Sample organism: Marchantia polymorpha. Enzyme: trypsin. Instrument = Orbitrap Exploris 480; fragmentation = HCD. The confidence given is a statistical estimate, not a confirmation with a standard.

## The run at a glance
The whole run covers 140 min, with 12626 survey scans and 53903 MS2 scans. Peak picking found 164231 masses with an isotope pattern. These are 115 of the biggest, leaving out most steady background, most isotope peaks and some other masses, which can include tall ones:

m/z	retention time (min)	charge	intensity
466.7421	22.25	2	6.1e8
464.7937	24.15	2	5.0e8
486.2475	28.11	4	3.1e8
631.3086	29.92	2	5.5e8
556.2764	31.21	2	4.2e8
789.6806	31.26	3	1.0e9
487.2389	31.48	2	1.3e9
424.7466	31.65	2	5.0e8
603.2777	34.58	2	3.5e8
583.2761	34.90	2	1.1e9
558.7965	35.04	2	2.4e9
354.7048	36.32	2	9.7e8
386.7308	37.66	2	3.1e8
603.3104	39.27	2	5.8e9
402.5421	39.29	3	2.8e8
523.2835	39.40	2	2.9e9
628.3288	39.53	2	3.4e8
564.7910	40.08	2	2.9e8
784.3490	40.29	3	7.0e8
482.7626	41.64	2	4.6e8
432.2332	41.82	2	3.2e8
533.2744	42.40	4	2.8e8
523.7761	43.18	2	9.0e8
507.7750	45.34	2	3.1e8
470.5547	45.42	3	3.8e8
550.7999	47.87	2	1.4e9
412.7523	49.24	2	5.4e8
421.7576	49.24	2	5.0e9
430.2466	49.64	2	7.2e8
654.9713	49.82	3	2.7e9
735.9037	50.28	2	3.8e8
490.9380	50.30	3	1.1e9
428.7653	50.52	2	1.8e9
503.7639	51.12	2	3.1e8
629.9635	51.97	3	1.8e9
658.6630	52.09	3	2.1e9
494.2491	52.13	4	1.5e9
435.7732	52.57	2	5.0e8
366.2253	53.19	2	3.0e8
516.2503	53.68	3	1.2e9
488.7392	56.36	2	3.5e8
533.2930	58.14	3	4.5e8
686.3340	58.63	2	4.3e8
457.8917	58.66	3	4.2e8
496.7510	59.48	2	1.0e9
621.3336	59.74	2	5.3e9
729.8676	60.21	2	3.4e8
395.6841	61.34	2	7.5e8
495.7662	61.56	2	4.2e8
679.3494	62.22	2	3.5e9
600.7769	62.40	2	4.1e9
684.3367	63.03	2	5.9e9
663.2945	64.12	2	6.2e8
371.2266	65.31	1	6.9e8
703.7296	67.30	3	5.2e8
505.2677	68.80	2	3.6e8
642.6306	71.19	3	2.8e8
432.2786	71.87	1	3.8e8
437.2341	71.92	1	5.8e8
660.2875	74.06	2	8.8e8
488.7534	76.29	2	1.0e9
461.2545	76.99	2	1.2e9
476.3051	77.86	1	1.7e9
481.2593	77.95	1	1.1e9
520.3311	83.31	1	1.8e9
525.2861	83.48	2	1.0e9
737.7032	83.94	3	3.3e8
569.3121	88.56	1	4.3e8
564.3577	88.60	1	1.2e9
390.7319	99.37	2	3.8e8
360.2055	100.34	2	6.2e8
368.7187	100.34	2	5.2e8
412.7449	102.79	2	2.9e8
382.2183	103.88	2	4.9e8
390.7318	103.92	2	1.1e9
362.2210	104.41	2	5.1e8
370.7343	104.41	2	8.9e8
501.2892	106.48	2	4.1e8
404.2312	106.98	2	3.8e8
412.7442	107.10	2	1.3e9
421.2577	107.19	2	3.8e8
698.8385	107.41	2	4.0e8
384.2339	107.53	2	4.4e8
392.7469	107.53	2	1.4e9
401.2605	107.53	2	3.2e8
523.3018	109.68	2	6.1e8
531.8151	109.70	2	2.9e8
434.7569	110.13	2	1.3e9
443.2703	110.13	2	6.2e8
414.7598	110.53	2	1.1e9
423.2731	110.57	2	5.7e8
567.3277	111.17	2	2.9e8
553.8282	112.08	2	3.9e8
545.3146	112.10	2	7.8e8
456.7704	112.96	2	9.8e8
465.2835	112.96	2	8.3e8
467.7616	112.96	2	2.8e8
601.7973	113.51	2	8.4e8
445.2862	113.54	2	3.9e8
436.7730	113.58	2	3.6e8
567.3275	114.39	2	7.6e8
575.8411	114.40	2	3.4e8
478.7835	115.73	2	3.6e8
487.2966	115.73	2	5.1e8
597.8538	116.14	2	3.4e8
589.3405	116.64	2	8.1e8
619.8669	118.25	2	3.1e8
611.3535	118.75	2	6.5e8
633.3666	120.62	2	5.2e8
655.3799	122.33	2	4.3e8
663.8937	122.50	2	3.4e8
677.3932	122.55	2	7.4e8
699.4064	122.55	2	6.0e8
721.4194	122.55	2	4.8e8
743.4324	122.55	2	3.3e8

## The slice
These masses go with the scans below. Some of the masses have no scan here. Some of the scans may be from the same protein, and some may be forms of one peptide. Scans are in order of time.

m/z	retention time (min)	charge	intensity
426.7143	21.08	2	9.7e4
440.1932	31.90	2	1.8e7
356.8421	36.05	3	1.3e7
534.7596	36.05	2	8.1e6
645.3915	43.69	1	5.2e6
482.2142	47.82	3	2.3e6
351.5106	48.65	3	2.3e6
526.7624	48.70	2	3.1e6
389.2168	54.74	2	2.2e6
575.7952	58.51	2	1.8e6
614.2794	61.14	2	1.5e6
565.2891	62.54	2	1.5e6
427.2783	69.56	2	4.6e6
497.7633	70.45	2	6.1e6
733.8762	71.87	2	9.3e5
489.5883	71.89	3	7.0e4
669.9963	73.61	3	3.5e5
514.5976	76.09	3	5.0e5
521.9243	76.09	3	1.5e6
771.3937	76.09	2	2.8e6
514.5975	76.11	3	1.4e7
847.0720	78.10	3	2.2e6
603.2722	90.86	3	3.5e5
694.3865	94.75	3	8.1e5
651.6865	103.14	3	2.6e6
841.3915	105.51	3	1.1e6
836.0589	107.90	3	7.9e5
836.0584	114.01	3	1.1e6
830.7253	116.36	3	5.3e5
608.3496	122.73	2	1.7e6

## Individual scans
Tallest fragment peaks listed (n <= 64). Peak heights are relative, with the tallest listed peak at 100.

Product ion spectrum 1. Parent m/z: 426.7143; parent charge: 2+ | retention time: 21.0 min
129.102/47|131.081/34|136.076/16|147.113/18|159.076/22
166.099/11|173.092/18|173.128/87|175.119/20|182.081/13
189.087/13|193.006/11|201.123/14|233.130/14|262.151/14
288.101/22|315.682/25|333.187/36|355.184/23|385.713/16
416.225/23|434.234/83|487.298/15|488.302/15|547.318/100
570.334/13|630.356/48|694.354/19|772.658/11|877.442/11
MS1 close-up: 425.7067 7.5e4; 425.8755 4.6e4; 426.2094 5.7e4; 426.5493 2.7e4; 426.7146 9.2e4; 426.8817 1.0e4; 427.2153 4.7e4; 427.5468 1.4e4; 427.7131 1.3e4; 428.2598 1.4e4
Suggested sequence: GTM(ox)LTASR
Chance of being right: 0.99
From: Uncharacterized protein (AXG93_399s1250, A0A176WL04)
Ion assignments: {"a2": 131.081, "b2": 159.076, "TA internal": 173.092, "y1": 175.119, "y2": 262.151, "b3-18": 288.101, "y3": 333.187, "y4-18": 416.225, "y4": 434.234, "y5": 547.318, "y6-64": 630.356, "y6": 694.354}

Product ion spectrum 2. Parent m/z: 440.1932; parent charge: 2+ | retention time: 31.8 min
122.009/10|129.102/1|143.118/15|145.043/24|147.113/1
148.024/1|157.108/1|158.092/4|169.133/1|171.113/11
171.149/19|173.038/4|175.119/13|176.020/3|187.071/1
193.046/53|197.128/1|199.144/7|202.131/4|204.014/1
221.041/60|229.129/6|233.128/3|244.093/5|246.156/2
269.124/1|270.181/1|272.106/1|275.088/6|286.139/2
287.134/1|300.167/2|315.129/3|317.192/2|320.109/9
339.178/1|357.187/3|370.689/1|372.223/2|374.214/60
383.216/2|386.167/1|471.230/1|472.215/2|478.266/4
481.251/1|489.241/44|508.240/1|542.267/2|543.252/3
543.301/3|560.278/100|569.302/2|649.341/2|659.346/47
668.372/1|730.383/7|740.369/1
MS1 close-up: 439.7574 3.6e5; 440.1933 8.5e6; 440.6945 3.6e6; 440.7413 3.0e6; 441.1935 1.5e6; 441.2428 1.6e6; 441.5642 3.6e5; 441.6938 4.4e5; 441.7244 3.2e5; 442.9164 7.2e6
Suggested sequence: C(mmts)AVADGAAR
Chance of being right: 0.99
From: Uncharacterized protein (AXG93_399s1250, A0A176WL04)
Ion assignments: {"a1": 122.009, "AV-28 internal": 143.118, "y1-18": 157.108, "y1-17": 158.092, "AV internal": 171.113, "y1": 175.119, "AD internal": 187.071, "a2": 193.046, "b2": 221.041, "y2-17": 229.129, "ADG internal": 244.093, "y2": 246.156, "VAD internal": 286.139, "y3-17": 300.167, "ADGA internal": 315.129, "y3": 317.192, "b3": 320.109, "y4-17": 357.187, "y4": 374.214, "y5-18": 471.230, "y5-17": 472.215, "y5": 489.241, "y6-18": 542.267, "y6-17": 543.252, "y6": 560.278, "y7": 659.346, "y8": 730.383}

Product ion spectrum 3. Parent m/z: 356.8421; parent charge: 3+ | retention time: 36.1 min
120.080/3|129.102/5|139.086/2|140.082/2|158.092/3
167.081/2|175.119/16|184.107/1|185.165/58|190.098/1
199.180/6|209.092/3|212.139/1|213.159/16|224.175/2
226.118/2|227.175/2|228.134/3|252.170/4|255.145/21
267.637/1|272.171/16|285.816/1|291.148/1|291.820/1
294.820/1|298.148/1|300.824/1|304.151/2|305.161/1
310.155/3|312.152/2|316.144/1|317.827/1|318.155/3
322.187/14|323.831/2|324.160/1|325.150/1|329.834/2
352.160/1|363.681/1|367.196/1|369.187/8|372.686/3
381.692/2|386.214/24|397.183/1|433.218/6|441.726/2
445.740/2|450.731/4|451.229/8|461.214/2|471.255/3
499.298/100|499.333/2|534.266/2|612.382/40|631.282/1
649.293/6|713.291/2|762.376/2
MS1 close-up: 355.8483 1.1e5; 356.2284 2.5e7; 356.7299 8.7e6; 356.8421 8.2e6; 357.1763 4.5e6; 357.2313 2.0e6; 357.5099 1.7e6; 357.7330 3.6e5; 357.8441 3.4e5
Suggested sequence: NKLDM(ox)EFR
Chance of being right: 0.90
From: Uncharacterized protein (AXG93_399s1250, A0A176WL04)
Ion assignments: {"F immonium": 120.080, "y1-17": 158.092, "y1": 175.119, "y3^2+": 226.118, "y2-17": 305.161, "y2": 322.187, "y3-18": 433.218, "y3": 451.229, "b4": 471.255, "y4-64": 534.266, "y5-64": 649.293, "y5": 713.291, "y6-64": 762.376}

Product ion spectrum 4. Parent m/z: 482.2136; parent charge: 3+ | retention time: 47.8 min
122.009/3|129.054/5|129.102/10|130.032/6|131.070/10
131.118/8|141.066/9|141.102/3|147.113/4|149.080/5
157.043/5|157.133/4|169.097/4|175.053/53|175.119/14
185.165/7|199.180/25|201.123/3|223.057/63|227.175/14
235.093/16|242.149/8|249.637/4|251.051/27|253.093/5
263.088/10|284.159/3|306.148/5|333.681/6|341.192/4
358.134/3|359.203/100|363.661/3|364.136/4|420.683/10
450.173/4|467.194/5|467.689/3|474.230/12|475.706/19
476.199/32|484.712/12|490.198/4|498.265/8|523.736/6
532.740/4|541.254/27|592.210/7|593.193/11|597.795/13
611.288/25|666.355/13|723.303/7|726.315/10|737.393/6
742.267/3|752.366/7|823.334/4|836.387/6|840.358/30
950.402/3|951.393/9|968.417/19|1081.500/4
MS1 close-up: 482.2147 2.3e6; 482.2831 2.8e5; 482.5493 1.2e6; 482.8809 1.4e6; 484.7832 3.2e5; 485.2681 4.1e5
Suggested sequence: TC(mmts)LLQNDHDPSR
Chance of being right: 0.99
From: Uncharacterized protein (AXG93_399s1250, A0A176WL04)
Ion assignments: {"y1": 175.119, "LL-28 internal": 199.180, "a2": 223.057, "LL internal": 227.175, "C(mmts)L-28 internal": 235.093, "LQ internal": 242.149, "b2": 251.051, "DH internal": 253.093, "C(mmts)L internal": 263.088, "y5^2+": 306.148, "y3-18": 341.192, "QND internal": 358.134, "y3": 359.203, "y6^2+": 363.661, "b3": 364.136, "y7^2+": 420.683, "y4": 474.230, "y8-18^2+": 475.706, "y8-17^2+": 476.199, "y8^2+": 484.712, "y9-17^2+": 532.740, "y9^2+": 541.254, "y10^2+": 597.795, "y5": 611.288, "y6": 726.315, "y7-17": 823.334, "y7": 840.358, "y8-18": 950.402, "y8-17": 951.393, "y8": 968.417, "y9": 1081.500}

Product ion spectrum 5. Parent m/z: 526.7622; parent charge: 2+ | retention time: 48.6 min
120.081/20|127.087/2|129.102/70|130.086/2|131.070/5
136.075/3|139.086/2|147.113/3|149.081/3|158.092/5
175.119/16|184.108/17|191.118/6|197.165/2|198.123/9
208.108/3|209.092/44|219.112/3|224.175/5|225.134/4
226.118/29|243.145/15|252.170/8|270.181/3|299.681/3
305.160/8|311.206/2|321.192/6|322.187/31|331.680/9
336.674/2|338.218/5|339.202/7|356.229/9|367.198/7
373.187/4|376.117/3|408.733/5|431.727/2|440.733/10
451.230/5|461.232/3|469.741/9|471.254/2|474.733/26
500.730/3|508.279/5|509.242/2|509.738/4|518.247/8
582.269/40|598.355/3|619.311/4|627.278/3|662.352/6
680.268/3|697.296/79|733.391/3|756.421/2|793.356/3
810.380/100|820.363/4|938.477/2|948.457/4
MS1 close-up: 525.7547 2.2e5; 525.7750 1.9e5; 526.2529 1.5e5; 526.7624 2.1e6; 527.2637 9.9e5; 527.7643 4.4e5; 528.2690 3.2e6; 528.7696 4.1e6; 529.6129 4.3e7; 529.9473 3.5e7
Compared with scan 3, this peptide measures about 15.99 Da lighter. The peaks in common include scan 3's b4, y1, y2 and y3. Shifted by that mass: that scan's y5 to 697.296.
Suggested sequence: NKLDMEFR
Chance of being right: 0.99
From: Uncharacterized protein (AXG93_399s1250, A0A176WL04)
Ion assignments: {"F immonium": 120.081, "y1-17": 158.092, "y1": 175.119, "b2-18": 225.134, "b2-17": 226.118, "b2": 243.145, "y2-17": 305.160, "y2": 322.187, "b3-18": 338.218, "b3-17": 339.202, "b3": 356.229, "DME internal": 376.117, "y3": 451.230, "y7-17^2+": 461.232, "y7^2+": 469.741, "b4": 471.254, "prec-17^2+": 518.247, "y4": 582.269, "y5-17": 680.268, "y5": 697.296, "y6-17": 793.356, "y6": 810.380, "y7": 938.477}

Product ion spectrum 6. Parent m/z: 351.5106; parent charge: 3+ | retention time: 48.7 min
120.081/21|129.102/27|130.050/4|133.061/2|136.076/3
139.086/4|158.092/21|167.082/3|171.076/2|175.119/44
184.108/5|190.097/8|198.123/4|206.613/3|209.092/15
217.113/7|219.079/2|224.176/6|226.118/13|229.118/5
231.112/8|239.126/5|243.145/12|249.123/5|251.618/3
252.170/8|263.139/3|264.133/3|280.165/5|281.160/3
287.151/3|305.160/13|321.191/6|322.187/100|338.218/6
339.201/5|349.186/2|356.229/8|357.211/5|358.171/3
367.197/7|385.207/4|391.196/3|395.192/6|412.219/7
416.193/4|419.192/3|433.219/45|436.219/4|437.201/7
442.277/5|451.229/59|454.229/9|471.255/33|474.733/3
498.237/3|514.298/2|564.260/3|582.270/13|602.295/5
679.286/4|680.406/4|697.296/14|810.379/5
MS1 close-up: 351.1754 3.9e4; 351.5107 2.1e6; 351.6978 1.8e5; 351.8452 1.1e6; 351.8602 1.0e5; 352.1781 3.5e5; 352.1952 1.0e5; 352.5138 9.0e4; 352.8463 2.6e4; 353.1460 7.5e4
The same neutral mass as scan 5, at another charge and at about the same time. Shared peaks include that scan's b3, b4, y1, y2, y3, y4, y5 and y6.
Suggested sequence: NKLDMEFR
Chance of being right: 0.99
From: Uncharacterized protein (AXG93_399s1250, A0A176WL04)
Ion assignments: {"F immonium": 120.081, "y1-17": 158.092, "y1": 175.119, "y3-18^2+": 217.113, "y3^2+": 226.118, "LD internal": 229.118, "b2": 243.145, "y2-17": 305.160, "y2": 322.187, "b3-18": 338.218, "b3-17": 339.201, "b3": 356.229, "KLD internal": 357.211, "y3-18": 433.219, "y3": 451.229, "b4-17": 454.229, "b4": 471.255, "y4-18": 564.260, "y4": 582.270, "b5": 602.295, "y5-18": 679.286, "y5": 697.296, "y6": 810.379}

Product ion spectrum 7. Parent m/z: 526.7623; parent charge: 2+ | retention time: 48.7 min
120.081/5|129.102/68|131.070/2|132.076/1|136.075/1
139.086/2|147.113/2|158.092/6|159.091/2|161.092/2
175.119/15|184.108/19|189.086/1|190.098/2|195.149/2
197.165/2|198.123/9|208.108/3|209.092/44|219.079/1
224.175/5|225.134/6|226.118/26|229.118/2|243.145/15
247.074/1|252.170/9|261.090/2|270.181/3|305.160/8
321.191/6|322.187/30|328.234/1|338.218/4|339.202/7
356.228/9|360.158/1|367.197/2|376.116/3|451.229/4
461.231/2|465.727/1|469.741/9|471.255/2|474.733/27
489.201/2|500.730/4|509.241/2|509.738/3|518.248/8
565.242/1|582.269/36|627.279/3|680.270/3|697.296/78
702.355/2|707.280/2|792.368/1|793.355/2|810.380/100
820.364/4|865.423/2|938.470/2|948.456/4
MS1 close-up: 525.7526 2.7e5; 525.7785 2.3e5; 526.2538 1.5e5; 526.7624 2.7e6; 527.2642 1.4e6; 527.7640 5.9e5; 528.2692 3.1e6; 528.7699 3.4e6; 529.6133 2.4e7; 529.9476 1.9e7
Same neutral mass as scan 6, in a different charge state and at about the same time. The peaks in common include scan 6's b3, b4, y1, y2, y3, y4, y5 and y6.
Suggested sequence: NKLDMEFR
Chance of being right: 0.99
From: Uncharacterized protein (AXG93_399s1250, A0A176WL04)
Ion assignments: {"F immonium": 120.081, "y1-17": 158.092, "y1": 175.119, "DM-28 internal": 219.079, "b2-18": 225.134, "b2-17": 226.118, "LD internal": 229.118, "b2": 243.145, "DM internal": 247.074, "ME internal": 261.090, "y2-17": 305.160, "y2": 322.187, "a3": 328.234, "b3-18": 338.218, "b3-17": 339.202, "b3": 356.228, "LDM internal": 360.158, "DME internal": 376.116, "y3": 451.229, "y7-17^2+": 461.231, "y7^2+": 469.741, "b4": 471.255, "LDME internal": 489.201, "prec-17^2+": 518.248, "y4-17": 565.242, "y4": 582.269, "y5-17": 680.270, "y5": 697.296, "y6-18": 792.368, "y6-17": 793.355, "y6": 810.380, "y7": 938.470}

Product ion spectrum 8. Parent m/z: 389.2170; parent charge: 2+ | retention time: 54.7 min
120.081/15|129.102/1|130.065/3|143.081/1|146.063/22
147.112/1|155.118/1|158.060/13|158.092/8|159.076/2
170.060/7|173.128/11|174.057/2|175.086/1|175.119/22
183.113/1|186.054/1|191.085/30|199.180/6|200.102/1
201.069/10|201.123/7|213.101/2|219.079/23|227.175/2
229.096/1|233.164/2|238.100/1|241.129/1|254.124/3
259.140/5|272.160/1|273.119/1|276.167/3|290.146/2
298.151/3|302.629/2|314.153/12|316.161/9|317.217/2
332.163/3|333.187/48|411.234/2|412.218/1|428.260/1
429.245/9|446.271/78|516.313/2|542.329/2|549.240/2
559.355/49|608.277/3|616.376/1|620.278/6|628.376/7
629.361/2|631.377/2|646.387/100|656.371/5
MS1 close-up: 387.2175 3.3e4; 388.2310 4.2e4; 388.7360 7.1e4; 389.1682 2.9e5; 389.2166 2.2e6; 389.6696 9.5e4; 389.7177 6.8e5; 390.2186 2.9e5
Suggested sequence: MSILGTR
Chance of being right: 0.99
From: Uncharacterized protein (AXG93_399s1250, A0A176WL04)
Ion assignments: {"y1-17": 158.092, "GT internal": 159.076, "SI-28 internal": 173.128, "y1": 175.119, "SI-18 internal": 183.113, "a2": 191.085, "IL-28 internal": 199.180, "b2-18": 201.069, "SI internal": 201.123, "b2": 219.079, "IL internal": 227.175, "y2-17": 259.140, "LGT internal": 272.160, "y2": 276.167, "b3-18": 314.153, "y3-17": 316.161, "b3": 332.163, "y3": 333.187, "y4-18": 428.260, "y4-17": 429.245, "y4": 446.271, "y5-17": 542.329, "y5": 559.355, "y6-18": 628.376, "y6-17": 629.361, "y6": 646.387}

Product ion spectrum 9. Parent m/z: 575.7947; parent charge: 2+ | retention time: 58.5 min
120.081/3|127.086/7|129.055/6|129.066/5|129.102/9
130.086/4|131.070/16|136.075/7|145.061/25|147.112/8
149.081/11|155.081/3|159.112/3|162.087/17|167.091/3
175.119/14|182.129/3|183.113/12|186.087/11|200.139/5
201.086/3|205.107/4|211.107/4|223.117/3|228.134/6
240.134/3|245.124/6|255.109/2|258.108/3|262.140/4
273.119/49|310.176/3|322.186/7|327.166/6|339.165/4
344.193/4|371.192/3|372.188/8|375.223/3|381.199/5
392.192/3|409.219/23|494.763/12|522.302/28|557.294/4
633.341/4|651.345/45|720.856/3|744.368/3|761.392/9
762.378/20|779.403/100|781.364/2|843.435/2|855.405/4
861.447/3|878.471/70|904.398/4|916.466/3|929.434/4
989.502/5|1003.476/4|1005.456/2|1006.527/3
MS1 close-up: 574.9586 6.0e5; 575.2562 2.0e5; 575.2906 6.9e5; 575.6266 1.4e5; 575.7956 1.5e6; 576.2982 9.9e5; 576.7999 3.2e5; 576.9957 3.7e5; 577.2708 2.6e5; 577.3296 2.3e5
Suggested sequence: SGQVQELSFR
Chance of being right: 0.99
From: Uncharacterized protein (AXG93_399s1250, A0A176WL04)
Ion assignments: {"F immonium": 120.081, "b2": 145.061, "y1": 175.119, "GQ internal": 186.087, "QV-28 internal": 200.139, "QV internal": 228.134, "a3": 245.124, "b3-18": 255.109, "QE internal": 258.108, "b3": 273.119, "y2": 322.186, "a4": 344.193, "QEL internal": 371.192, "b4": 372.188, "y6-18^2+": 381.199, "y3-17": 392.192, "y3": 409.219, "y8-18^2+": 494.763, "y4": 522.302, "y5": 651.345, "y6-18": 761.392, "y6-17": 762.378, "y6": 779.403, "y7-17": 861.447, "y7": 878.471, "y8-17": 989.502, "y8": 1006.527}

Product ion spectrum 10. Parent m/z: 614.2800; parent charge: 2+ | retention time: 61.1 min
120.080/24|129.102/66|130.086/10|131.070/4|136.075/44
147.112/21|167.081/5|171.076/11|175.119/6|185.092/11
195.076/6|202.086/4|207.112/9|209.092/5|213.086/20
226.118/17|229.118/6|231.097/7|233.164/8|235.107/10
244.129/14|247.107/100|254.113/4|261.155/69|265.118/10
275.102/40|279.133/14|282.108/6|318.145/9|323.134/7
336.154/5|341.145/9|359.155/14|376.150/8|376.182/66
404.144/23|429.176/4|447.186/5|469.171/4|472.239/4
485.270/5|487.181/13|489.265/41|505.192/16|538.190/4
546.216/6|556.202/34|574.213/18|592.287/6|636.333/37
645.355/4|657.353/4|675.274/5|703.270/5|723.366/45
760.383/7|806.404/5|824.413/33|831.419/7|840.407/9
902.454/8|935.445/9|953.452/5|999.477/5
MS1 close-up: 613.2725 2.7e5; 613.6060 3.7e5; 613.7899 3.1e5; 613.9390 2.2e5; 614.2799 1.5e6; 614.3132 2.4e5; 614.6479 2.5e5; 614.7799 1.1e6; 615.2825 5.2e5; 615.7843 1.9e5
Suggested sequence: E(-h2o)YETSFIDNK
Chance of being right: 0.80
Alternatives: EYE(-h2o)TSFIDNK (prob. 0.05)
From: Uncharacterized protein (AXG93_399s1250, A0A176WL04)
Ion assignments for the first candidate: {"F immonium": 120.080, "y1-18": 129.102, "y1-17": 130.086, "Y immonium": 136.075, "y1": 147.112, "SF-28 internal": 207.112, "ET-18 internal": 213.086, "ID internal": 229.118, "ET internal": 231.097, "SF internal": 235.107, "y2-17": 244.129, "a2": 247.107, "y2": 261.155, "b2": 275.102, "TSF-18 internal": 318.145, "TSF internal": 336.154, "y3-17": 359.155, "a3": 376.150, "y3": 376.182, "b3": 404.144, "y4-17": 472.239, "b4-18": 487.181, "y4": 489.265, "b4": 505.192, "b5-18": 574.213, "y5": 636.333, "y6": 723.366, "y7-18": 806.404, "y7": 824.413, "y8-18": 935.445, "y8": 953.452}

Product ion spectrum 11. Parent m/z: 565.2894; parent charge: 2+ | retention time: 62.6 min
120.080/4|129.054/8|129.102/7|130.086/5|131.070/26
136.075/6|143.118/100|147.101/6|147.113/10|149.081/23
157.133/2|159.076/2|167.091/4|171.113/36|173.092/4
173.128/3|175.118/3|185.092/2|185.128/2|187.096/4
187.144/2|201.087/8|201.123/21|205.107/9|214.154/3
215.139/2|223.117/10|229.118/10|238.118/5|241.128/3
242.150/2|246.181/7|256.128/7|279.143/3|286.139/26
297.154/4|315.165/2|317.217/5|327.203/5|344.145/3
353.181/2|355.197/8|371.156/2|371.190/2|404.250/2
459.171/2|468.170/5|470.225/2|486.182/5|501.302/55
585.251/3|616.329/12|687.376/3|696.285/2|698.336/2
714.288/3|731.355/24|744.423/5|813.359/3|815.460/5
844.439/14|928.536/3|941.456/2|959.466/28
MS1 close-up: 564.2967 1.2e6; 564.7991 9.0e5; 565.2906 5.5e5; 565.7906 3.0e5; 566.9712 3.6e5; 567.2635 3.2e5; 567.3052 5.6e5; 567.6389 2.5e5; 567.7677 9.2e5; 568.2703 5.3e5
Suggested sequence: GLDLDDPSAVK
Chance of being right: 0.99
From: Uncharacterized protein (AXG93_399s1250, A0A176WL04)
Ion assignments: {"y1-18": 129.102, "y1-17": 130.086, "a2": 143.118, "y1": 147.113, "SA internal": 159.076, "b2": 171.113, "PS internal": 185.092, "LD-28 internal": 201.123, "LD internal": 229.118, "PSA-18 internal": 238.118, "y5-18^2+": 242.150, "y2": 246.181, "PSA internal": 256.128, "b3": 286.139, "y3": 317.217, "DLD internal": 344.145, "PSAV internal": 355.197, "DPSA internal": 371.156, "y4": 404.250, "DLDD internal": 459.171, "y5": 501.302, "y6": 616.329, "y7": 731.355, "b8": 813.359, "y8": 844.439, "y9-18": 941.456, "y9": 959.466}

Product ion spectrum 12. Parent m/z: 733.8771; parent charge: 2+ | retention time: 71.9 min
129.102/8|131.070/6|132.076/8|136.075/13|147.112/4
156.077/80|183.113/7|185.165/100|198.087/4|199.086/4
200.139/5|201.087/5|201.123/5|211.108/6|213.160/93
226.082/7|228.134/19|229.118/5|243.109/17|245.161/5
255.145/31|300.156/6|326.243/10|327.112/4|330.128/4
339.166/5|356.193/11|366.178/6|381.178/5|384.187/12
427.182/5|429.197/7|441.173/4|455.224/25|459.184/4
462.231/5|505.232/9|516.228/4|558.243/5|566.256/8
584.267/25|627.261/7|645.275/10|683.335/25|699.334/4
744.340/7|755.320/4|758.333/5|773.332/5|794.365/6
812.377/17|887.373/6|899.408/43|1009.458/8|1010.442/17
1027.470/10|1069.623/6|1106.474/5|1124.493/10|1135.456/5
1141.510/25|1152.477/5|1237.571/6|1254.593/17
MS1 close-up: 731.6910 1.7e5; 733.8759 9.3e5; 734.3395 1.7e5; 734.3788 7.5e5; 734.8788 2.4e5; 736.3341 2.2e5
Suggested sequence: LVLNQSEVEAEVH
Chance of being right: 0.99
From: Uncharacterized protein (AXG93_399s1250, A0A176WL04)
Ion assignments: {"y1": 156.077, "a2": 185.165, "LN-28 internal": 200.139, "EA internal": 201.087, "EV-28 internal": 201.123, "EV-18 internal": 211.108, "b2": 213.160, "LN internal": 228.134, "EV internal": 229.118, "NQ internal": 243.109, "y2": 255.145, "VEA internal": 300.156, "b3": 326.243, "EAE internal": 330.128, "LNQ internal": 356.193, "y3-18": 366.178, "y3": 384.187, "EVEA internal": 429.197, "y4": 455.224, "NQSE internal": 459.184, "y9-18^2+": 505.232, "y5-18": 566.256, "y5": 584.267, "y6": 683.335, "y7-18": 794.365, "y7": 812.377, "y8": 899.408, "y9-18": 1009.458, "y9-17": 1010.442, "y9": 1027.470, "y10-17": 1124.493, "y10": 1141.510, "y11-17": 1237.571, "y11": 1254.593}

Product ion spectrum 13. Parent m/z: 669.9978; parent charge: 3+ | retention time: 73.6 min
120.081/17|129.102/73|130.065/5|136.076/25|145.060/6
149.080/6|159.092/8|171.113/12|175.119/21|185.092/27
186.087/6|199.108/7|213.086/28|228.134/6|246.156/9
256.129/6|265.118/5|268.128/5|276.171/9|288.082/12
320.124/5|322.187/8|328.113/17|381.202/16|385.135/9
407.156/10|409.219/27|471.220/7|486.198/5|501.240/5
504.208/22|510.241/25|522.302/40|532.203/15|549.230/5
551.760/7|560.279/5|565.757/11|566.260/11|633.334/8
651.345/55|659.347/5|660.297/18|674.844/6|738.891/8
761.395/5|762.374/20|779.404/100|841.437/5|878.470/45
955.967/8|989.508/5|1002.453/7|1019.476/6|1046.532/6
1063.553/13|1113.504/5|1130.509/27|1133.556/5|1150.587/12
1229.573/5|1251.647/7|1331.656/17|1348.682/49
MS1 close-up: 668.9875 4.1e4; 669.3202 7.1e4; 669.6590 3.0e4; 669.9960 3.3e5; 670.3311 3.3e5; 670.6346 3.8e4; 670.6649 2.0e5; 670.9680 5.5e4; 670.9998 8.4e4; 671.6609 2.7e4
Against scan 9, this peptide measures about 857.40 Da heavier. The peaks in common include scan 9's y1, y2, y3, y4, y5, y6 and y7. Moved by the same mass: that scan's b2 to 1002.453 (b10 here), b3 to 1130.509 (b11 here), b4 to 1229.573 (b12 here).
Suggested sequence: PDDGFKPTSGQVQELSFR
Chance of being right: 0.99
From: Uncharacterized protein (AXG93_399s1250, A0A176WL04)
Ion assignments: {"F immonium": 120.081, "SG internal": 145.060, "PT-28 internal": 171.113, "y1": 175.119, "a2": 185.092, "GQ internal": 186.087, "PT internal": 199.108, "b2": 213.086, "QV internal": 228.134, "FK internal": 276.171, "DDG internal": 288.082, "DGF internal": 320.124, "y2": 322.187, "b3": 328.113, "y6-18^2+": 381.202, "b4": 385.135, "y3": 409.219, "PTSGQ internal": 471.220, "a5": 504.208, "y4": 522.302, "b5": 532.203, "b11^2+": 565.757, "b11^2+ isotope": 566.260, "y5-18": 633.334, "y5": 651.345, "b6": 660.297, "y12^2+": 674.844, "y13^2+": 738.891, "y6-18": 761.395, "y6-17": 762.374, "y6": 779.404, "y7": 878.470, "y17^2+": 955.967, "y8-17": 989.508, "b10": 1002.453, "y9-17": 1046.532, "y9": 1063.553, "b11": 1130.509, "y10-17": 1133.556, "y10": 1150.587, "b12": 1229.573, "y12-17": 1331.656, "y12": 1348.682}

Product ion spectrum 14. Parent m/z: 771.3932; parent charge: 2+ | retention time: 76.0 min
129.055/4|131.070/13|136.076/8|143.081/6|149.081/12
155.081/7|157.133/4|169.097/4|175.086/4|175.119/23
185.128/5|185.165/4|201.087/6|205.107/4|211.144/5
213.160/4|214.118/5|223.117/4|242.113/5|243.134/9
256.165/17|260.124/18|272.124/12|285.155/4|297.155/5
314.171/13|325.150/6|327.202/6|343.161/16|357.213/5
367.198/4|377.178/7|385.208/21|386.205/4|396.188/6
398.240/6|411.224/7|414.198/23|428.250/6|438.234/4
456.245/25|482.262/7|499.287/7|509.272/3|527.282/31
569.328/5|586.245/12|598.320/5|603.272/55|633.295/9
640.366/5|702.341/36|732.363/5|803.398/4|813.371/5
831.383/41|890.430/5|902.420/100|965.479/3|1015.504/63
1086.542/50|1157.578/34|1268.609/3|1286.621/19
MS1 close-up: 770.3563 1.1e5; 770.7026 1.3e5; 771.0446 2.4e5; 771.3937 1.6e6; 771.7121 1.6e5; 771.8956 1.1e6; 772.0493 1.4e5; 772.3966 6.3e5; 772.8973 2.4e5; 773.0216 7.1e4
Suggested sequence: AAIEAAIAEVPESDR
Chance of being right: 0.99
From: Uncharacterized protein (AXG93_399s1250, A0A176WL04)
Ion assignments: {"b2": 143.081, "AI-28 internal": 157.133, "y1": 175.119, "AI internal": 185.128, "EA internal": 201.087, "IE internal": 243.134, "b3": 256.165, "EAA internal": 272.124, "AIE internal": 314.171, "AAIA internal": 327.202, "a4": 357.213, "b4-18": 367.198, "y3": 377.178, "b4": 385.208, "a5": 428.250, "b5-18": 438.234, "b5": 456.245, "a6": 499.287, "b6-18": 509.272, "b6": 527.282, "y5-17": 586.245, "y5": 603.272, "b7": 640.366, "y6": 702.341, "y7-18": 813.371, "y7": 831.383, "y8": 902.420, "y9": 1015.504, "y10": 1086.542, "y11": 1157.578, "y12-18": 1268.609, "y12": 1286.621}

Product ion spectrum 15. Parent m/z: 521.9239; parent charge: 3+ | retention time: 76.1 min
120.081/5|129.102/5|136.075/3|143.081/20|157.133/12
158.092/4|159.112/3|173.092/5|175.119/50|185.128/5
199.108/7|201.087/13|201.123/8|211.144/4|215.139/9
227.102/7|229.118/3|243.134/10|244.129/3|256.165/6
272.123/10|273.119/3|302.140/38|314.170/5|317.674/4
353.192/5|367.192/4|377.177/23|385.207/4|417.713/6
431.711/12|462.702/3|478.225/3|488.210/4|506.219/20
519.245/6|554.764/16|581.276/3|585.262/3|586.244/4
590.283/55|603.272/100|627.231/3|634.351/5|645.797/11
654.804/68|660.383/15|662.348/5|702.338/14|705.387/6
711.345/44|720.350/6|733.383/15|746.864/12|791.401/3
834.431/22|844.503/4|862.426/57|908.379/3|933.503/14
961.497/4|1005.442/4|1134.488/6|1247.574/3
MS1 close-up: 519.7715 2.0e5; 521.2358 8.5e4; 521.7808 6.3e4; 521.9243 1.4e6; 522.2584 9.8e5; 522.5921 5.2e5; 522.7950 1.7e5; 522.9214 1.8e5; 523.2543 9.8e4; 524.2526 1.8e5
Relative to scan 14, the neutral mass is about 21.98 Da heavier. Shared peaks include that scan's b2, b3, b4, y1, y3, y5 and y6.
Suggested sequence: AAIEAAIAEVPESDR plus a sodium ion in place of a proton (+21.982 Da), site not determined
Chance of being right: 0.90
From: Uncharacterized protein (AXG93_399s1250, A0A176WL04)
Ion assignments: {"b2": 143.081, "AI-28 internal": 157.133, "y1-17": 158.092, "EA-28 internal": 173.092, "y1": 175.119, "AI internal": 185.128, "PE-28 internal": 199.108, "EA internal": 201.087, "IE-28 internal": 215.139, "PE internal": 227.102, "IE internal": 243.134, "b3": 256.165, "EAA internal": 272.123, "y2-17": 273.119, "y5^2+": 302.140, "AIE internal": 314.170, "y3": 377.177, "b4": 385.207, "y8^2+": 462.702, "y4-18": 488.210, "y4": 506.219, "y9^2+": 519.245, "y10^2+": 554.764, "y11-18^2+": 581.276, "y5-18": 585.262, "y5-17": 586.244, "y11^2+": 590.283, "y5": 603.272, "y12-18^2+": 645.797, "y12^2+": 654.804, "y6": 702.338, "y13^2+": 711.345, "y14^2+": 746.864, "a9": 834.431, "b9": 862.426, "a10": 933.503, "b10": 961.497}

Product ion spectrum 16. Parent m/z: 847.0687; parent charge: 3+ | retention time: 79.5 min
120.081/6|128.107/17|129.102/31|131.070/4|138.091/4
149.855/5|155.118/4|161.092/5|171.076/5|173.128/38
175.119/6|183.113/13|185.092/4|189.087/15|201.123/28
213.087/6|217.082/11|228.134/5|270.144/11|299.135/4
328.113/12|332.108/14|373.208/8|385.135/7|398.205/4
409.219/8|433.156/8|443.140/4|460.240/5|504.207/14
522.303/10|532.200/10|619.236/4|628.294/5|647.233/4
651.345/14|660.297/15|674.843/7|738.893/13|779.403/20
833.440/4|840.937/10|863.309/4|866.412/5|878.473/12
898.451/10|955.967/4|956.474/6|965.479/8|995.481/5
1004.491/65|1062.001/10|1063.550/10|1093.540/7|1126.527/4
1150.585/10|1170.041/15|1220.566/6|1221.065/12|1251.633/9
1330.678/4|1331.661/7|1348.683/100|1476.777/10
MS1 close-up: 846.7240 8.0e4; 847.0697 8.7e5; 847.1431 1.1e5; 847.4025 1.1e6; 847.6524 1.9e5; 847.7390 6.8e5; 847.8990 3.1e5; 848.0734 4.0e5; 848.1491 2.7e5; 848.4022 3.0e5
Compared with scan 13, this peptide measures about 531.21 Da heavier. Shared peaks include scan 13's y6, y7, y9, y10, y12, y12^2+, y13^2+ and y17^2+.
Suggested sequence: VTSEDPDDGFKPTSGQVQELSFR
Chance of being right: 0.99
From: Uncharacterized protein (AXG93_399s1250, A0A176WL04)
Ion assignments: {"F immonium": 120.081, "TS-28 internal": 161.092, "TS-18 internal": 171.076, "a2": 173.128, "y1": 175.119, "b2-18": 183.113, "DP-28 internal": 185.092, "TS internal": 189.087, "b2": 201.123, "DP internal": 213.087, "SE internal": 217.082, "QV internal": 228.134, "b3-18": 270.144, "DPD internal": 328.113, "SED internal": 332.108, "PDDG internal": 385.135, "y3": 409.219, "TSED internal": 433.156, "DPDD internal": 443.140, "y4": 522.303, "PDDGF internal": 532.200, "y5": 651.345, "PDDGFK internal": 660.297, "y12^2+": 674.843, "y13^2+": 738.893, "y6": 779.403, "y15^2+": 840.937, "y7": 878.473, "y16^2+": 898.451, "y17^2+": 955.967, "y17^2+ isotope": 956.474, "y18-18^2+": 995.481, "y18^2+": 1004.491, "y19^2+": 1062.001, "y9": 1063.550, "y20^2+": 1126.527, "y10": 1150.585, "y21^2+": 1170.041, "y22^2+": 1220.566, "y22^2+ isotope": 1221.065, "y11": 1251.633, "y12-18": 1330.678, "y12-17": 1331.661, "y12": 1348.683, "y13": 1476.777}

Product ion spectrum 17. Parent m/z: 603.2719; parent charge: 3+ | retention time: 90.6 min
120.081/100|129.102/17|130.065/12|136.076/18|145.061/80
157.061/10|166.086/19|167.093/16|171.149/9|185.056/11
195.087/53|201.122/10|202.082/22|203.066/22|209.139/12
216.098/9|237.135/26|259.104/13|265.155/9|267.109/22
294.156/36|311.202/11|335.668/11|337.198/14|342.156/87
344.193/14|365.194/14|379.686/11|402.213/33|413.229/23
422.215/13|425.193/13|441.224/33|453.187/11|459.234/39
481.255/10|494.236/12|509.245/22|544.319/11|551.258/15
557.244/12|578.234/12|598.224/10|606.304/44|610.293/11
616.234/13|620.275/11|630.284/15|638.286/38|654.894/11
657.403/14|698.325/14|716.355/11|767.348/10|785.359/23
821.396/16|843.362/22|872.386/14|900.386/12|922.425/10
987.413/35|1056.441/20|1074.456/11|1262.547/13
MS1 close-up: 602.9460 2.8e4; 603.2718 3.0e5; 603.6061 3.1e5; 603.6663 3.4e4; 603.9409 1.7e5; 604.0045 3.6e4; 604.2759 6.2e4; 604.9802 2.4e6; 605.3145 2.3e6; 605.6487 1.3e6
Suggested sequence: SGGGIHEFSDSQFGHVF
Chance of being right: 0.99
From: Uncharacterized protein (AXG93_399s1250, A0A176WL04)
Ion assignments: {"F immonium": 120.081, "b2": 145.061, "y1": 166.086, "GH-28 internal": 167.093, "SD-18 internal": 185.056, "GH internal": 195.087, "b3": 202.082, "SD internal": 203.066, "HV-28 internal": 209.139, "SQ internal": 216.098, "HV internal": 237.135, "b4": 259.104, "y2": 265.155, "HE internal": 267.109, "GHV internal": 294.156, "FGH internal": 342.156, "GGIH internal": 365.194, "y3": 402.213, "y4-18": 441.224, "y4": 459.234, "a6": 481.255, "b6": 509.245, "y5": 606.304, "a7": 610.293, "b7-18": 620.275, "b7": 638.286, "b8-18": 767.348, "b8": 785.359, "y7": 821.396, "b9": 872.386, "b10": 987.413, "b11-18": 1056.441, "b11": 1074.456}

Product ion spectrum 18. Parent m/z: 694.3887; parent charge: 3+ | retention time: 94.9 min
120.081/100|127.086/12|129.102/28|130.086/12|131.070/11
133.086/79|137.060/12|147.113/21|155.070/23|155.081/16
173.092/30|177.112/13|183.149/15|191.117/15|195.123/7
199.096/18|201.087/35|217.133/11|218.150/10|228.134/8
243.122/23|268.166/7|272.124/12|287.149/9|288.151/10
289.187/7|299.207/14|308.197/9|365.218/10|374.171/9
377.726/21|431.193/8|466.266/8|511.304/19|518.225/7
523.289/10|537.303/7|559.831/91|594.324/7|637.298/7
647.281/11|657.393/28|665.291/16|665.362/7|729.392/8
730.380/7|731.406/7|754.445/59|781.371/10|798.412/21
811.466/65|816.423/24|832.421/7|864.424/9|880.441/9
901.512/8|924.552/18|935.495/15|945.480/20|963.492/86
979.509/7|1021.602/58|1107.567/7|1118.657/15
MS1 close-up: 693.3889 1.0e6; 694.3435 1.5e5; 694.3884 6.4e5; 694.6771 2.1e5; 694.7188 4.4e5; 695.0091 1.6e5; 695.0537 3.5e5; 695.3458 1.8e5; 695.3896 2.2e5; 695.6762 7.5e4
Suggested sequence: KAVPFEGSFPPLGPPTAVAAK
Chance of being right: 0.90
From: Uncharacterized protein (AXG93_399s1250, A0A176WL04)
Ion assignments: {"F immonium": 120.081, "GP-28 internal": 127.086, "y1-18": 129.102, "y1-17": 130.086, "y1": 147.113, "GP internal": 155.081, "TA internal": 173.092, "y2": 218.150, "AVP internal": 268.166, "y3": 289.187, "b3": 299.207, "PPL internal": 308.197, "PPLG internal": 365.218, "PFE internal": 374.171, "y8^2+": 377.726, "PFEG internal": 431.193, "PPTAV internal": 466.266, "y11^2+": 511.304, "PFEGS internal": 518.225, "PPTAVA internal": 537.303, "y12^2+": 559.831, "y7": 657.393, "PFEGSF internal": 665.291, "b7": 729.392, "y8": 754.445, "b8-18": 798.412, "y9": 811.466, "b8": 816.423, "y10": 924.552, "a9": 935.495, "b9-18": 945.480, "b9": 963.492, "y11": 1021.602, "y12": 1118.657}

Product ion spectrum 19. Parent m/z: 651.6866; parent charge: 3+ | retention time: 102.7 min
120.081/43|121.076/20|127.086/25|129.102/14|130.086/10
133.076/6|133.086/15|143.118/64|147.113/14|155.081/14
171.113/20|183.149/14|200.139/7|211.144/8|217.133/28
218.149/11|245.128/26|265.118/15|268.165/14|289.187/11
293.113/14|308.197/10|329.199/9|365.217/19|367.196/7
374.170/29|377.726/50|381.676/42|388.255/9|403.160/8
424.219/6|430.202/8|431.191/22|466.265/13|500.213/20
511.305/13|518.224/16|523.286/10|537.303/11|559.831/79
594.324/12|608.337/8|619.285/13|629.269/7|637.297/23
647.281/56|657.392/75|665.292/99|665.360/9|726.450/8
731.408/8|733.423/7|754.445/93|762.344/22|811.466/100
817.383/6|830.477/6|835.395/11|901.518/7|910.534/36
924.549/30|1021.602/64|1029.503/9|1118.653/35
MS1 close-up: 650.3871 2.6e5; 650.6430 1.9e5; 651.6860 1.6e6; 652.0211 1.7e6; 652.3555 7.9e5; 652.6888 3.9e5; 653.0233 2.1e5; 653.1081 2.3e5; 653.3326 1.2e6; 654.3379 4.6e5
Compared with scan 18, this peptide measures about 128.11 Da lighter. Shared peaks include that scan's y8, y8^2+, y9, y10, y11, y11^2+, y12 and y12^2+. Shifted by that mass: scan 18's b9 to 835.395 (b8 here).
Suggested sequence: AVPFEGSFPPLGPPTAVAAK
Chance of being right: 0.99
From: Uncharacterized protein (AXG93_399s1250, A0A176WL04)
Ion assignments: {"F immonium": 120.081, "GP-28 internal": 127.086, "y1-18": 129.102, "y1-17": 130.086, "a2": 143.118, "y1": 147.113, "GP internal": 155.081, "b2": 171.113, "PL-28 internal": 183.149, "y2-18": 200.139, "PL internal": 211.144, "PF-28 internal": 217.133, "y2": 218.149, "PF internal": 245.128, "b3": 268.165, "y3": 289.187, "PPL internal": 308.197, "y7^2+": 329.199, "PPLG internal": 365.217, "PPTA internal": 367.196, "PFE internal": 374.170, "y8^2+": 377.726, "y4": 388.255, "PFEG internal": 431.191, "PPTAV internal": 466.265, "y11^2+": 511.305, "PFEGS internal": 518.224, "PPTAVA internal": 537.303, "y12^2+": 559.831, "y7": 657.392, "PFEGSF internal": 665.292, "y8": 754.445, "y9": 811.466, "b8-18": 817.383, "b8": 835.395, "y10": 924.549, "y11": 1021.602, "b10": 1029.503, "y12": 1118.653}

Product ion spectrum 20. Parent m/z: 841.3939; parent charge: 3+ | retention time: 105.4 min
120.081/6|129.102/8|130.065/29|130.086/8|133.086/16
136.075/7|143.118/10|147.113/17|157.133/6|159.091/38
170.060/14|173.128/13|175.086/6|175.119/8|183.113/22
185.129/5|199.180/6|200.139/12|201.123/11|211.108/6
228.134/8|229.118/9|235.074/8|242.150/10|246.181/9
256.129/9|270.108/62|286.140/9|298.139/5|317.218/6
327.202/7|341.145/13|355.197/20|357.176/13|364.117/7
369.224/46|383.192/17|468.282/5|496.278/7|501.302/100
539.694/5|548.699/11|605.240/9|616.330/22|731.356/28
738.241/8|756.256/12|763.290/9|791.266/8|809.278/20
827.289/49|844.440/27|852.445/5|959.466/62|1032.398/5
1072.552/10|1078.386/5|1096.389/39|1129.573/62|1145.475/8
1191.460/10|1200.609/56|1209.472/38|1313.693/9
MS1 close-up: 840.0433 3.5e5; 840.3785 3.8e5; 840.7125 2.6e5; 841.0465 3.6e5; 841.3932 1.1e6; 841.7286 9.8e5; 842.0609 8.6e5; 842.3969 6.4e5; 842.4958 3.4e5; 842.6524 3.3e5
Compared with scan 11, this peptide measures about 1392.60 Da heavier. Shared peaks include scan 11's y1, y2, y3, y5, y6, y7, y8 and y9.
Suggested sequence: M(ox)SEGSTM(ox)APGDLIAGLDLDDPSAVK
Chance of being right: 0.99
From: Uncharacterized protein (AXG93_399s1250, A0A176WL04)
Ion assignments: {"y1-18": 129.102, "y1-17": 130.086, "y1": 147.113, "IA-28 internal": 157.133, "IA internal": 185.129, "DL-28 internal": 201.123, "DL internal": 229.118, "b2": 235.074, "y5-18^2+": 242.150, "y2": 246.181, "PSA internal": 256.129, "PGD internal": 270.108, "GDL internal": 286.140, "y3": 317.218, "APGD internal": 341.145, "PSAV internal": 355.197, "y7-18^2+": 357.176, "b3": 364.117, "PGDL internal": 383.192, "PGDLI internal": 496.278, "y5": 501.302, "y6": 616.330, "y7": 731.356, "b7-18": 738.241, "b7": 756.256, "b8-64": 763.290, "b8-18": 809.278, "b8": 827.289, "y8": 844.440, "y9": 959.466, "b11-64": 1032.398, "y10": 1072.552, "b11-18": 1078.386, "b11": 1096.389, "y11": 1129.573, "b12-64": 1145.475, "b12-18": 1191.460, "y12": 1200.609, "b12": 1209.472, "y13": 1313.693}

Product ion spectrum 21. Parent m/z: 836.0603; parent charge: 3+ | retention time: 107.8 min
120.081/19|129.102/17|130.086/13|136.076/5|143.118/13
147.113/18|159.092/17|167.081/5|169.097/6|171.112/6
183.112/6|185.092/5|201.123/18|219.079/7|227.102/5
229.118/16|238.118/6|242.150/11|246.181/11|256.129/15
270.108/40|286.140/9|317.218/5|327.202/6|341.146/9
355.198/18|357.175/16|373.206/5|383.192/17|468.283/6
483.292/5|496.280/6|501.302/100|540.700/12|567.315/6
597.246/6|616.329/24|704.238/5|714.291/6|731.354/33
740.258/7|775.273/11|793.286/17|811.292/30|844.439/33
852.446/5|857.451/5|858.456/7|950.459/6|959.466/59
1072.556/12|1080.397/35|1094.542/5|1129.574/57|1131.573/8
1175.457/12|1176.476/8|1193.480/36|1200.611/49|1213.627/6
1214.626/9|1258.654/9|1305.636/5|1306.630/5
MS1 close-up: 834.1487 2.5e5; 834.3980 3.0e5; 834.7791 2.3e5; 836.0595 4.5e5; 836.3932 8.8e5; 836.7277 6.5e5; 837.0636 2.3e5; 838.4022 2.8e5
Relative to scan 20, this peptide measures about 16.00 Da lighter. Shared peaks include scan 20's y5, y6, y7, y8, y9, y10, y11 and y12. Moved by the same mass: scan 20's b2 to 219.079, b7 to 740.258, b8 to 811.292, b11 to 1080.397, b12 to 1193.480.
Suggested sequence: MSEGSTM(ox)APGDLIAGLDLDDPSAVK
Chance of being right: 0.80
Alternatives: M(ox)SEGSTMAPGDLIAGLDLDDPSAVK (prob. 0.20)
From: Uncharacterized protein (AXG93_399s1250, A0A176WL04)
Ion assignments for the first candidate: {"y1-18": 129.102, "y1-17": 130.086, "GL-28 internal": 143.118, "y1": 147.113, "PS-18 internal": 167.081, "AP internal": 169.097, "GL internal": 171.112, "PS internal": 185.092, "DL-28 internal": 201.123, "b2": 219.079, "DL internal": 229.118, "PSA-18 internal": 238.118, "y5-18^2+": 242.150, "y2": 246.181, "PSA internal": 256.129, "PGD internal": 270.108, "GDL internal": 286.140, "y3": 317.218, "APGD internal": 341.146, "PSAV internal": 355.198, "y7-18^2+": 357.175, "PGDL internal": 383.192, "y5-18": 483.292, "y5": 501.302, "PGDLIA internal": 567.315, "y6": 616.329, "y7": 731.354, "b7": 740.258, "b8-18": 793.286, "b8": 811.292, "y8": 844.439, "y9": 959.466, "y10": 1072.556, "b11": 1080.397, "y11": 1129.574, "b12": 1193.480, "y12": 1200.611}

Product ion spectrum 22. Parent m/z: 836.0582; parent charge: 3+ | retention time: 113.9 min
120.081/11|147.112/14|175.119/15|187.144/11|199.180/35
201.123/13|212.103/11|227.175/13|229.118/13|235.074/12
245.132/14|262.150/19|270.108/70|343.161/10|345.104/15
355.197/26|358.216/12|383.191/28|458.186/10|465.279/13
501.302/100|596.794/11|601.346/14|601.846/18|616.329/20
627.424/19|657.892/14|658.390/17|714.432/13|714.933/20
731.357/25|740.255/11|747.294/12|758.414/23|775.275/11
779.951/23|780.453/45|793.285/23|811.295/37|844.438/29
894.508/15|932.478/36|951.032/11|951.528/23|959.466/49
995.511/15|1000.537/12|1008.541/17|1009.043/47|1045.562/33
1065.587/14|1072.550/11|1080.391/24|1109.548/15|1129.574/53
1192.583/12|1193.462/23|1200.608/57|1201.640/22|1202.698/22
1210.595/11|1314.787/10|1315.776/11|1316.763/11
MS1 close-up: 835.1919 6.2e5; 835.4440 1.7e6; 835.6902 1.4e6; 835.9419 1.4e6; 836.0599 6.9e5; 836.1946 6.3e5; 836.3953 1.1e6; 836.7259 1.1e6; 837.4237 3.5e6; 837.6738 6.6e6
Against scan 20, the neutral mass is about 16.01 Da lighter. The peaks in common include that scan's y5, y6, y7, y8, y9, y10, y11 and y12. Moved by the same mass: scan 20's b7 to 740.255, b8 to 811.295, b11 to 1080.391.
Suggested sequence: M(ox)SEGSTMAPGDLIAGLDLDDPSAVK
Chance of being right: 0.90
Alternatives: MSEGSTM(ox)APGDLIAGLDLDDPSAVK (prob. 0.10)
From: Uncharacterized protein (AXG93_399s1250, A0A176WL04)
Ion assignments for the first candidate: {"y1": 147.112, "b2": 235.074, "PGD internal": 270.108, "PSAV internal": 355.197, "PGDL internal": 383.191, "y5": 501.302, "y6": 616.329, "y7": 731.357, "b7": 740.255, "b8-64": 747.294, "b8-18": 793.285, "b8": 811.295, "y8": 844.438, "y9": 959.466, "y10": 1072.550, "b11": 1080.391, "y11": 1129.574, "y12": 1200.608}

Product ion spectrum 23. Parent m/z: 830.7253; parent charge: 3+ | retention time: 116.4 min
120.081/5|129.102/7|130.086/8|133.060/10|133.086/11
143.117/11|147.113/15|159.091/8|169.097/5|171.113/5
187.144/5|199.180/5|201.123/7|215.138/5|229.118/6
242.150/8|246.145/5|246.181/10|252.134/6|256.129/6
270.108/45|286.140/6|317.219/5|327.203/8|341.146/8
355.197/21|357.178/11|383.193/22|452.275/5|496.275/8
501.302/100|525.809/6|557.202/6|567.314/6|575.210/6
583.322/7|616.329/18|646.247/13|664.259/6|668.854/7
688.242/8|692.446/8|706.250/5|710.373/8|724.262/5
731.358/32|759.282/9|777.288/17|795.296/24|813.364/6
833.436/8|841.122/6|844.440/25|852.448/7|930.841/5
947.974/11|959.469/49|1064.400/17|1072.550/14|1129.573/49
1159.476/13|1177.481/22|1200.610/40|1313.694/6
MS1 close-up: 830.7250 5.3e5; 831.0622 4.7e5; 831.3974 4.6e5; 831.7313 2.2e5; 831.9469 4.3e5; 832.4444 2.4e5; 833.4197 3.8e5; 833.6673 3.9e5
Against scan 22, this peptide measures about 16.00 Da lighter. The peaks in common include scan 22's y5, y6, y7, y8, y9, y10, y11 and y12. Shifted by that mass: scan 22's b7 to 724.262, b8 to 795.296, b11 to 1064.400.
Suggested sequence: MSEGSTMAPGDLIAGLDLDDPSAVK
Chance of being right: 0.99
From: Uncharacterized protein (AXG93_399s1250, A0A176WL04)
Ion assignments: {"y1-18": 129.102, "y1-17": 130.086, "GL-28 internal": 143.117, "y1": 147.113, "AP internal": 169.097, "GL internal": 171.113, "DL-28 internal": 201.123, "DL internal": 229.118, "y5-18^2+": 242.150, "y2": 246.181, "PSA internal": 256.129, "PGD internal": 270.108, "GDL internal": 286.140, "y3": 317.219, "APGD internal": 341.146, "PSAV internal": 355.197, "y7-18^2+": 357.178, "PGDL internal": 383.193, "PGDLI internal": 496.275, "y5": 501.302, "PGDLIA internal": 567.314, "b6-18": 575.210, "y6": 616.329, "b7-18": 706.250, "b7": 724.262, "y7": 731.358, "b8-18": 777.288, "b8": 795.296, "y8": 844.440, "y9": 959.469, "b11": 1064.400, "y10": 1072.550, "y11": 1129.573, "b12-18": 1159.476, "b12": 1177.481, "y12": 1200.610, "y13": 1313.694}

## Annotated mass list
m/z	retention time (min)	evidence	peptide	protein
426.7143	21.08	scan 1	GTM(ox)LTASR	Uncharacterized protein (A0A176WL04)
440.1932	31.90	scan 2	C(mmts)AVADGAAR	Uncharacterized protein (A0A176WL04)
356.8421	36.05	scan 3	NKLDM(ox)EFR	Uncharacterized protein (A0A176WL04)
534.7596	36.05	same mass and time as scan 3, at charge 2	NKLDM(ox)EFR	Uncharacterized protein (A0A176WL04)
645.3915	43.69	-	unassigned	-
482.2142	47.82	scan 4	TC(mmts)LLQNDHDPSR	Uncharacterized protein (A0A176WL04)
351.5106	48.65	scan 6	NKLDMEFR	Uncharacterized protein (A0A176WL04)
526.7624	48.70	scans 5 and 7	NKLDMEFR	Uncharacterized protein (A0A176WL04)
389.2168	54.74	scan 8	MSILGTR	Uncharacterized protein (A0A176WL04)
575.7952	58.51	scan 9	SGQVQELSFR	Uncharacterized protein (A0A176WL04)
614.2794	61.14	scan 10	E(-h2o)YETSFIDNK (site uncertain)	Uncharacterized protein (A0A176WL04)
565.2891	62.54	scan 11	GLDLDDPSAVK	Uncharacterized protein (A0A176WL04)
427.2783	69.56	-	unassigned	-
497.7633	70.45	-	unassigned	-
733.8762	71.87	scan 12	LVLNQSEVEAEVH	Uncharacterized protein (A0A176WL04)
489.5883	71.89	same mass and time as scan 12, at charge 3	LVLNQSEVEAEVH	Uncharacterized protein (A0A176WL04)
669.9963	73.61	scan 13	PDDGFKPTSGQVQELSFR	Uncharacterized protein (A0A176WL04)
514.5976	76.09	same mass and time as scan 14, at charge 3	AAIEAAIAEVPESDR	Uncharacterized protein (A0A176WL04)
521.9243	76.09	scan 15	AAIEAAIAEVPESDR with a sodium ion in place of a proton (+21.982 Da); the site is not settled	Uncharacterized protein (A0A176WL04)
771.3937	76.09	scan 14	AAIEAAIAEVPESDR	Uncharacterized protein (A0A176WL04)
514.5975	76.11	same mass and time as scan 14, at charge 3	AAIEAAIAEVPESDR	Uncharacterized protein (A0A176WL04)
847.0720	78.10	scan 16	VTSEDPDDGFKPTSGQVQELSFR	Uncharacterized protein (A0A176WL04)
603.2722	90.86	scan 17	SGGGIHEFSDSQFGHVF	Uncharacterized protein (A0A176WL04)
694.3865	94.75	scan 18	KAVPFEGSFPPLGPPTAVAAK	Uncharacterized protein (A0A176WL04)
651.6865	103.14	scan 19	AVPFEGSFPPLGPPTAVAAK	Uncharacterized protein (A0A176WL04)
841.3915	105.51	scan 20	M(ox)SEGSTM(ox)APGDLIAGLDLDDPSAVK	Uncharacterized protein (A0A176WL04)
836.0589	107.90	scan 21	MSEGSTM(ox)APGDLIAGLDLDDPSAVK (site uncertain)	Uncharacterized protein (A0A176WL04)
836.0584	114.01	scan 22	M(ox)SEGSTMAPGDLIAGLDLDDPSAVK (site uncertain)	Uncharacterized protein (A0A176WL04)
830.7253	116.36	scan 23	MSEGSTMAPGDLIAGLDLDDPSAVK	Uncharacterized protein (A0A176WL04)
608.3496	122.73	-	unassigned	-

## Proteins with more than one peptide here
- Scans 1, 2, 3, 4, 5, 6, 7, 8, 9, 10, 11, 12, 13, 14, 15, 16, 17, 18, 19, 20, 21, 22 and 23: 16 peptides of Uncharacterized protein (AXG93_399s1250, A0A176WL04). These scans cover residues 432-454, 467-483, 562-569, 617-629, 664-675, 725-770, 775-783, 818-824, 831-848 and 859-873 of its 2243 residues.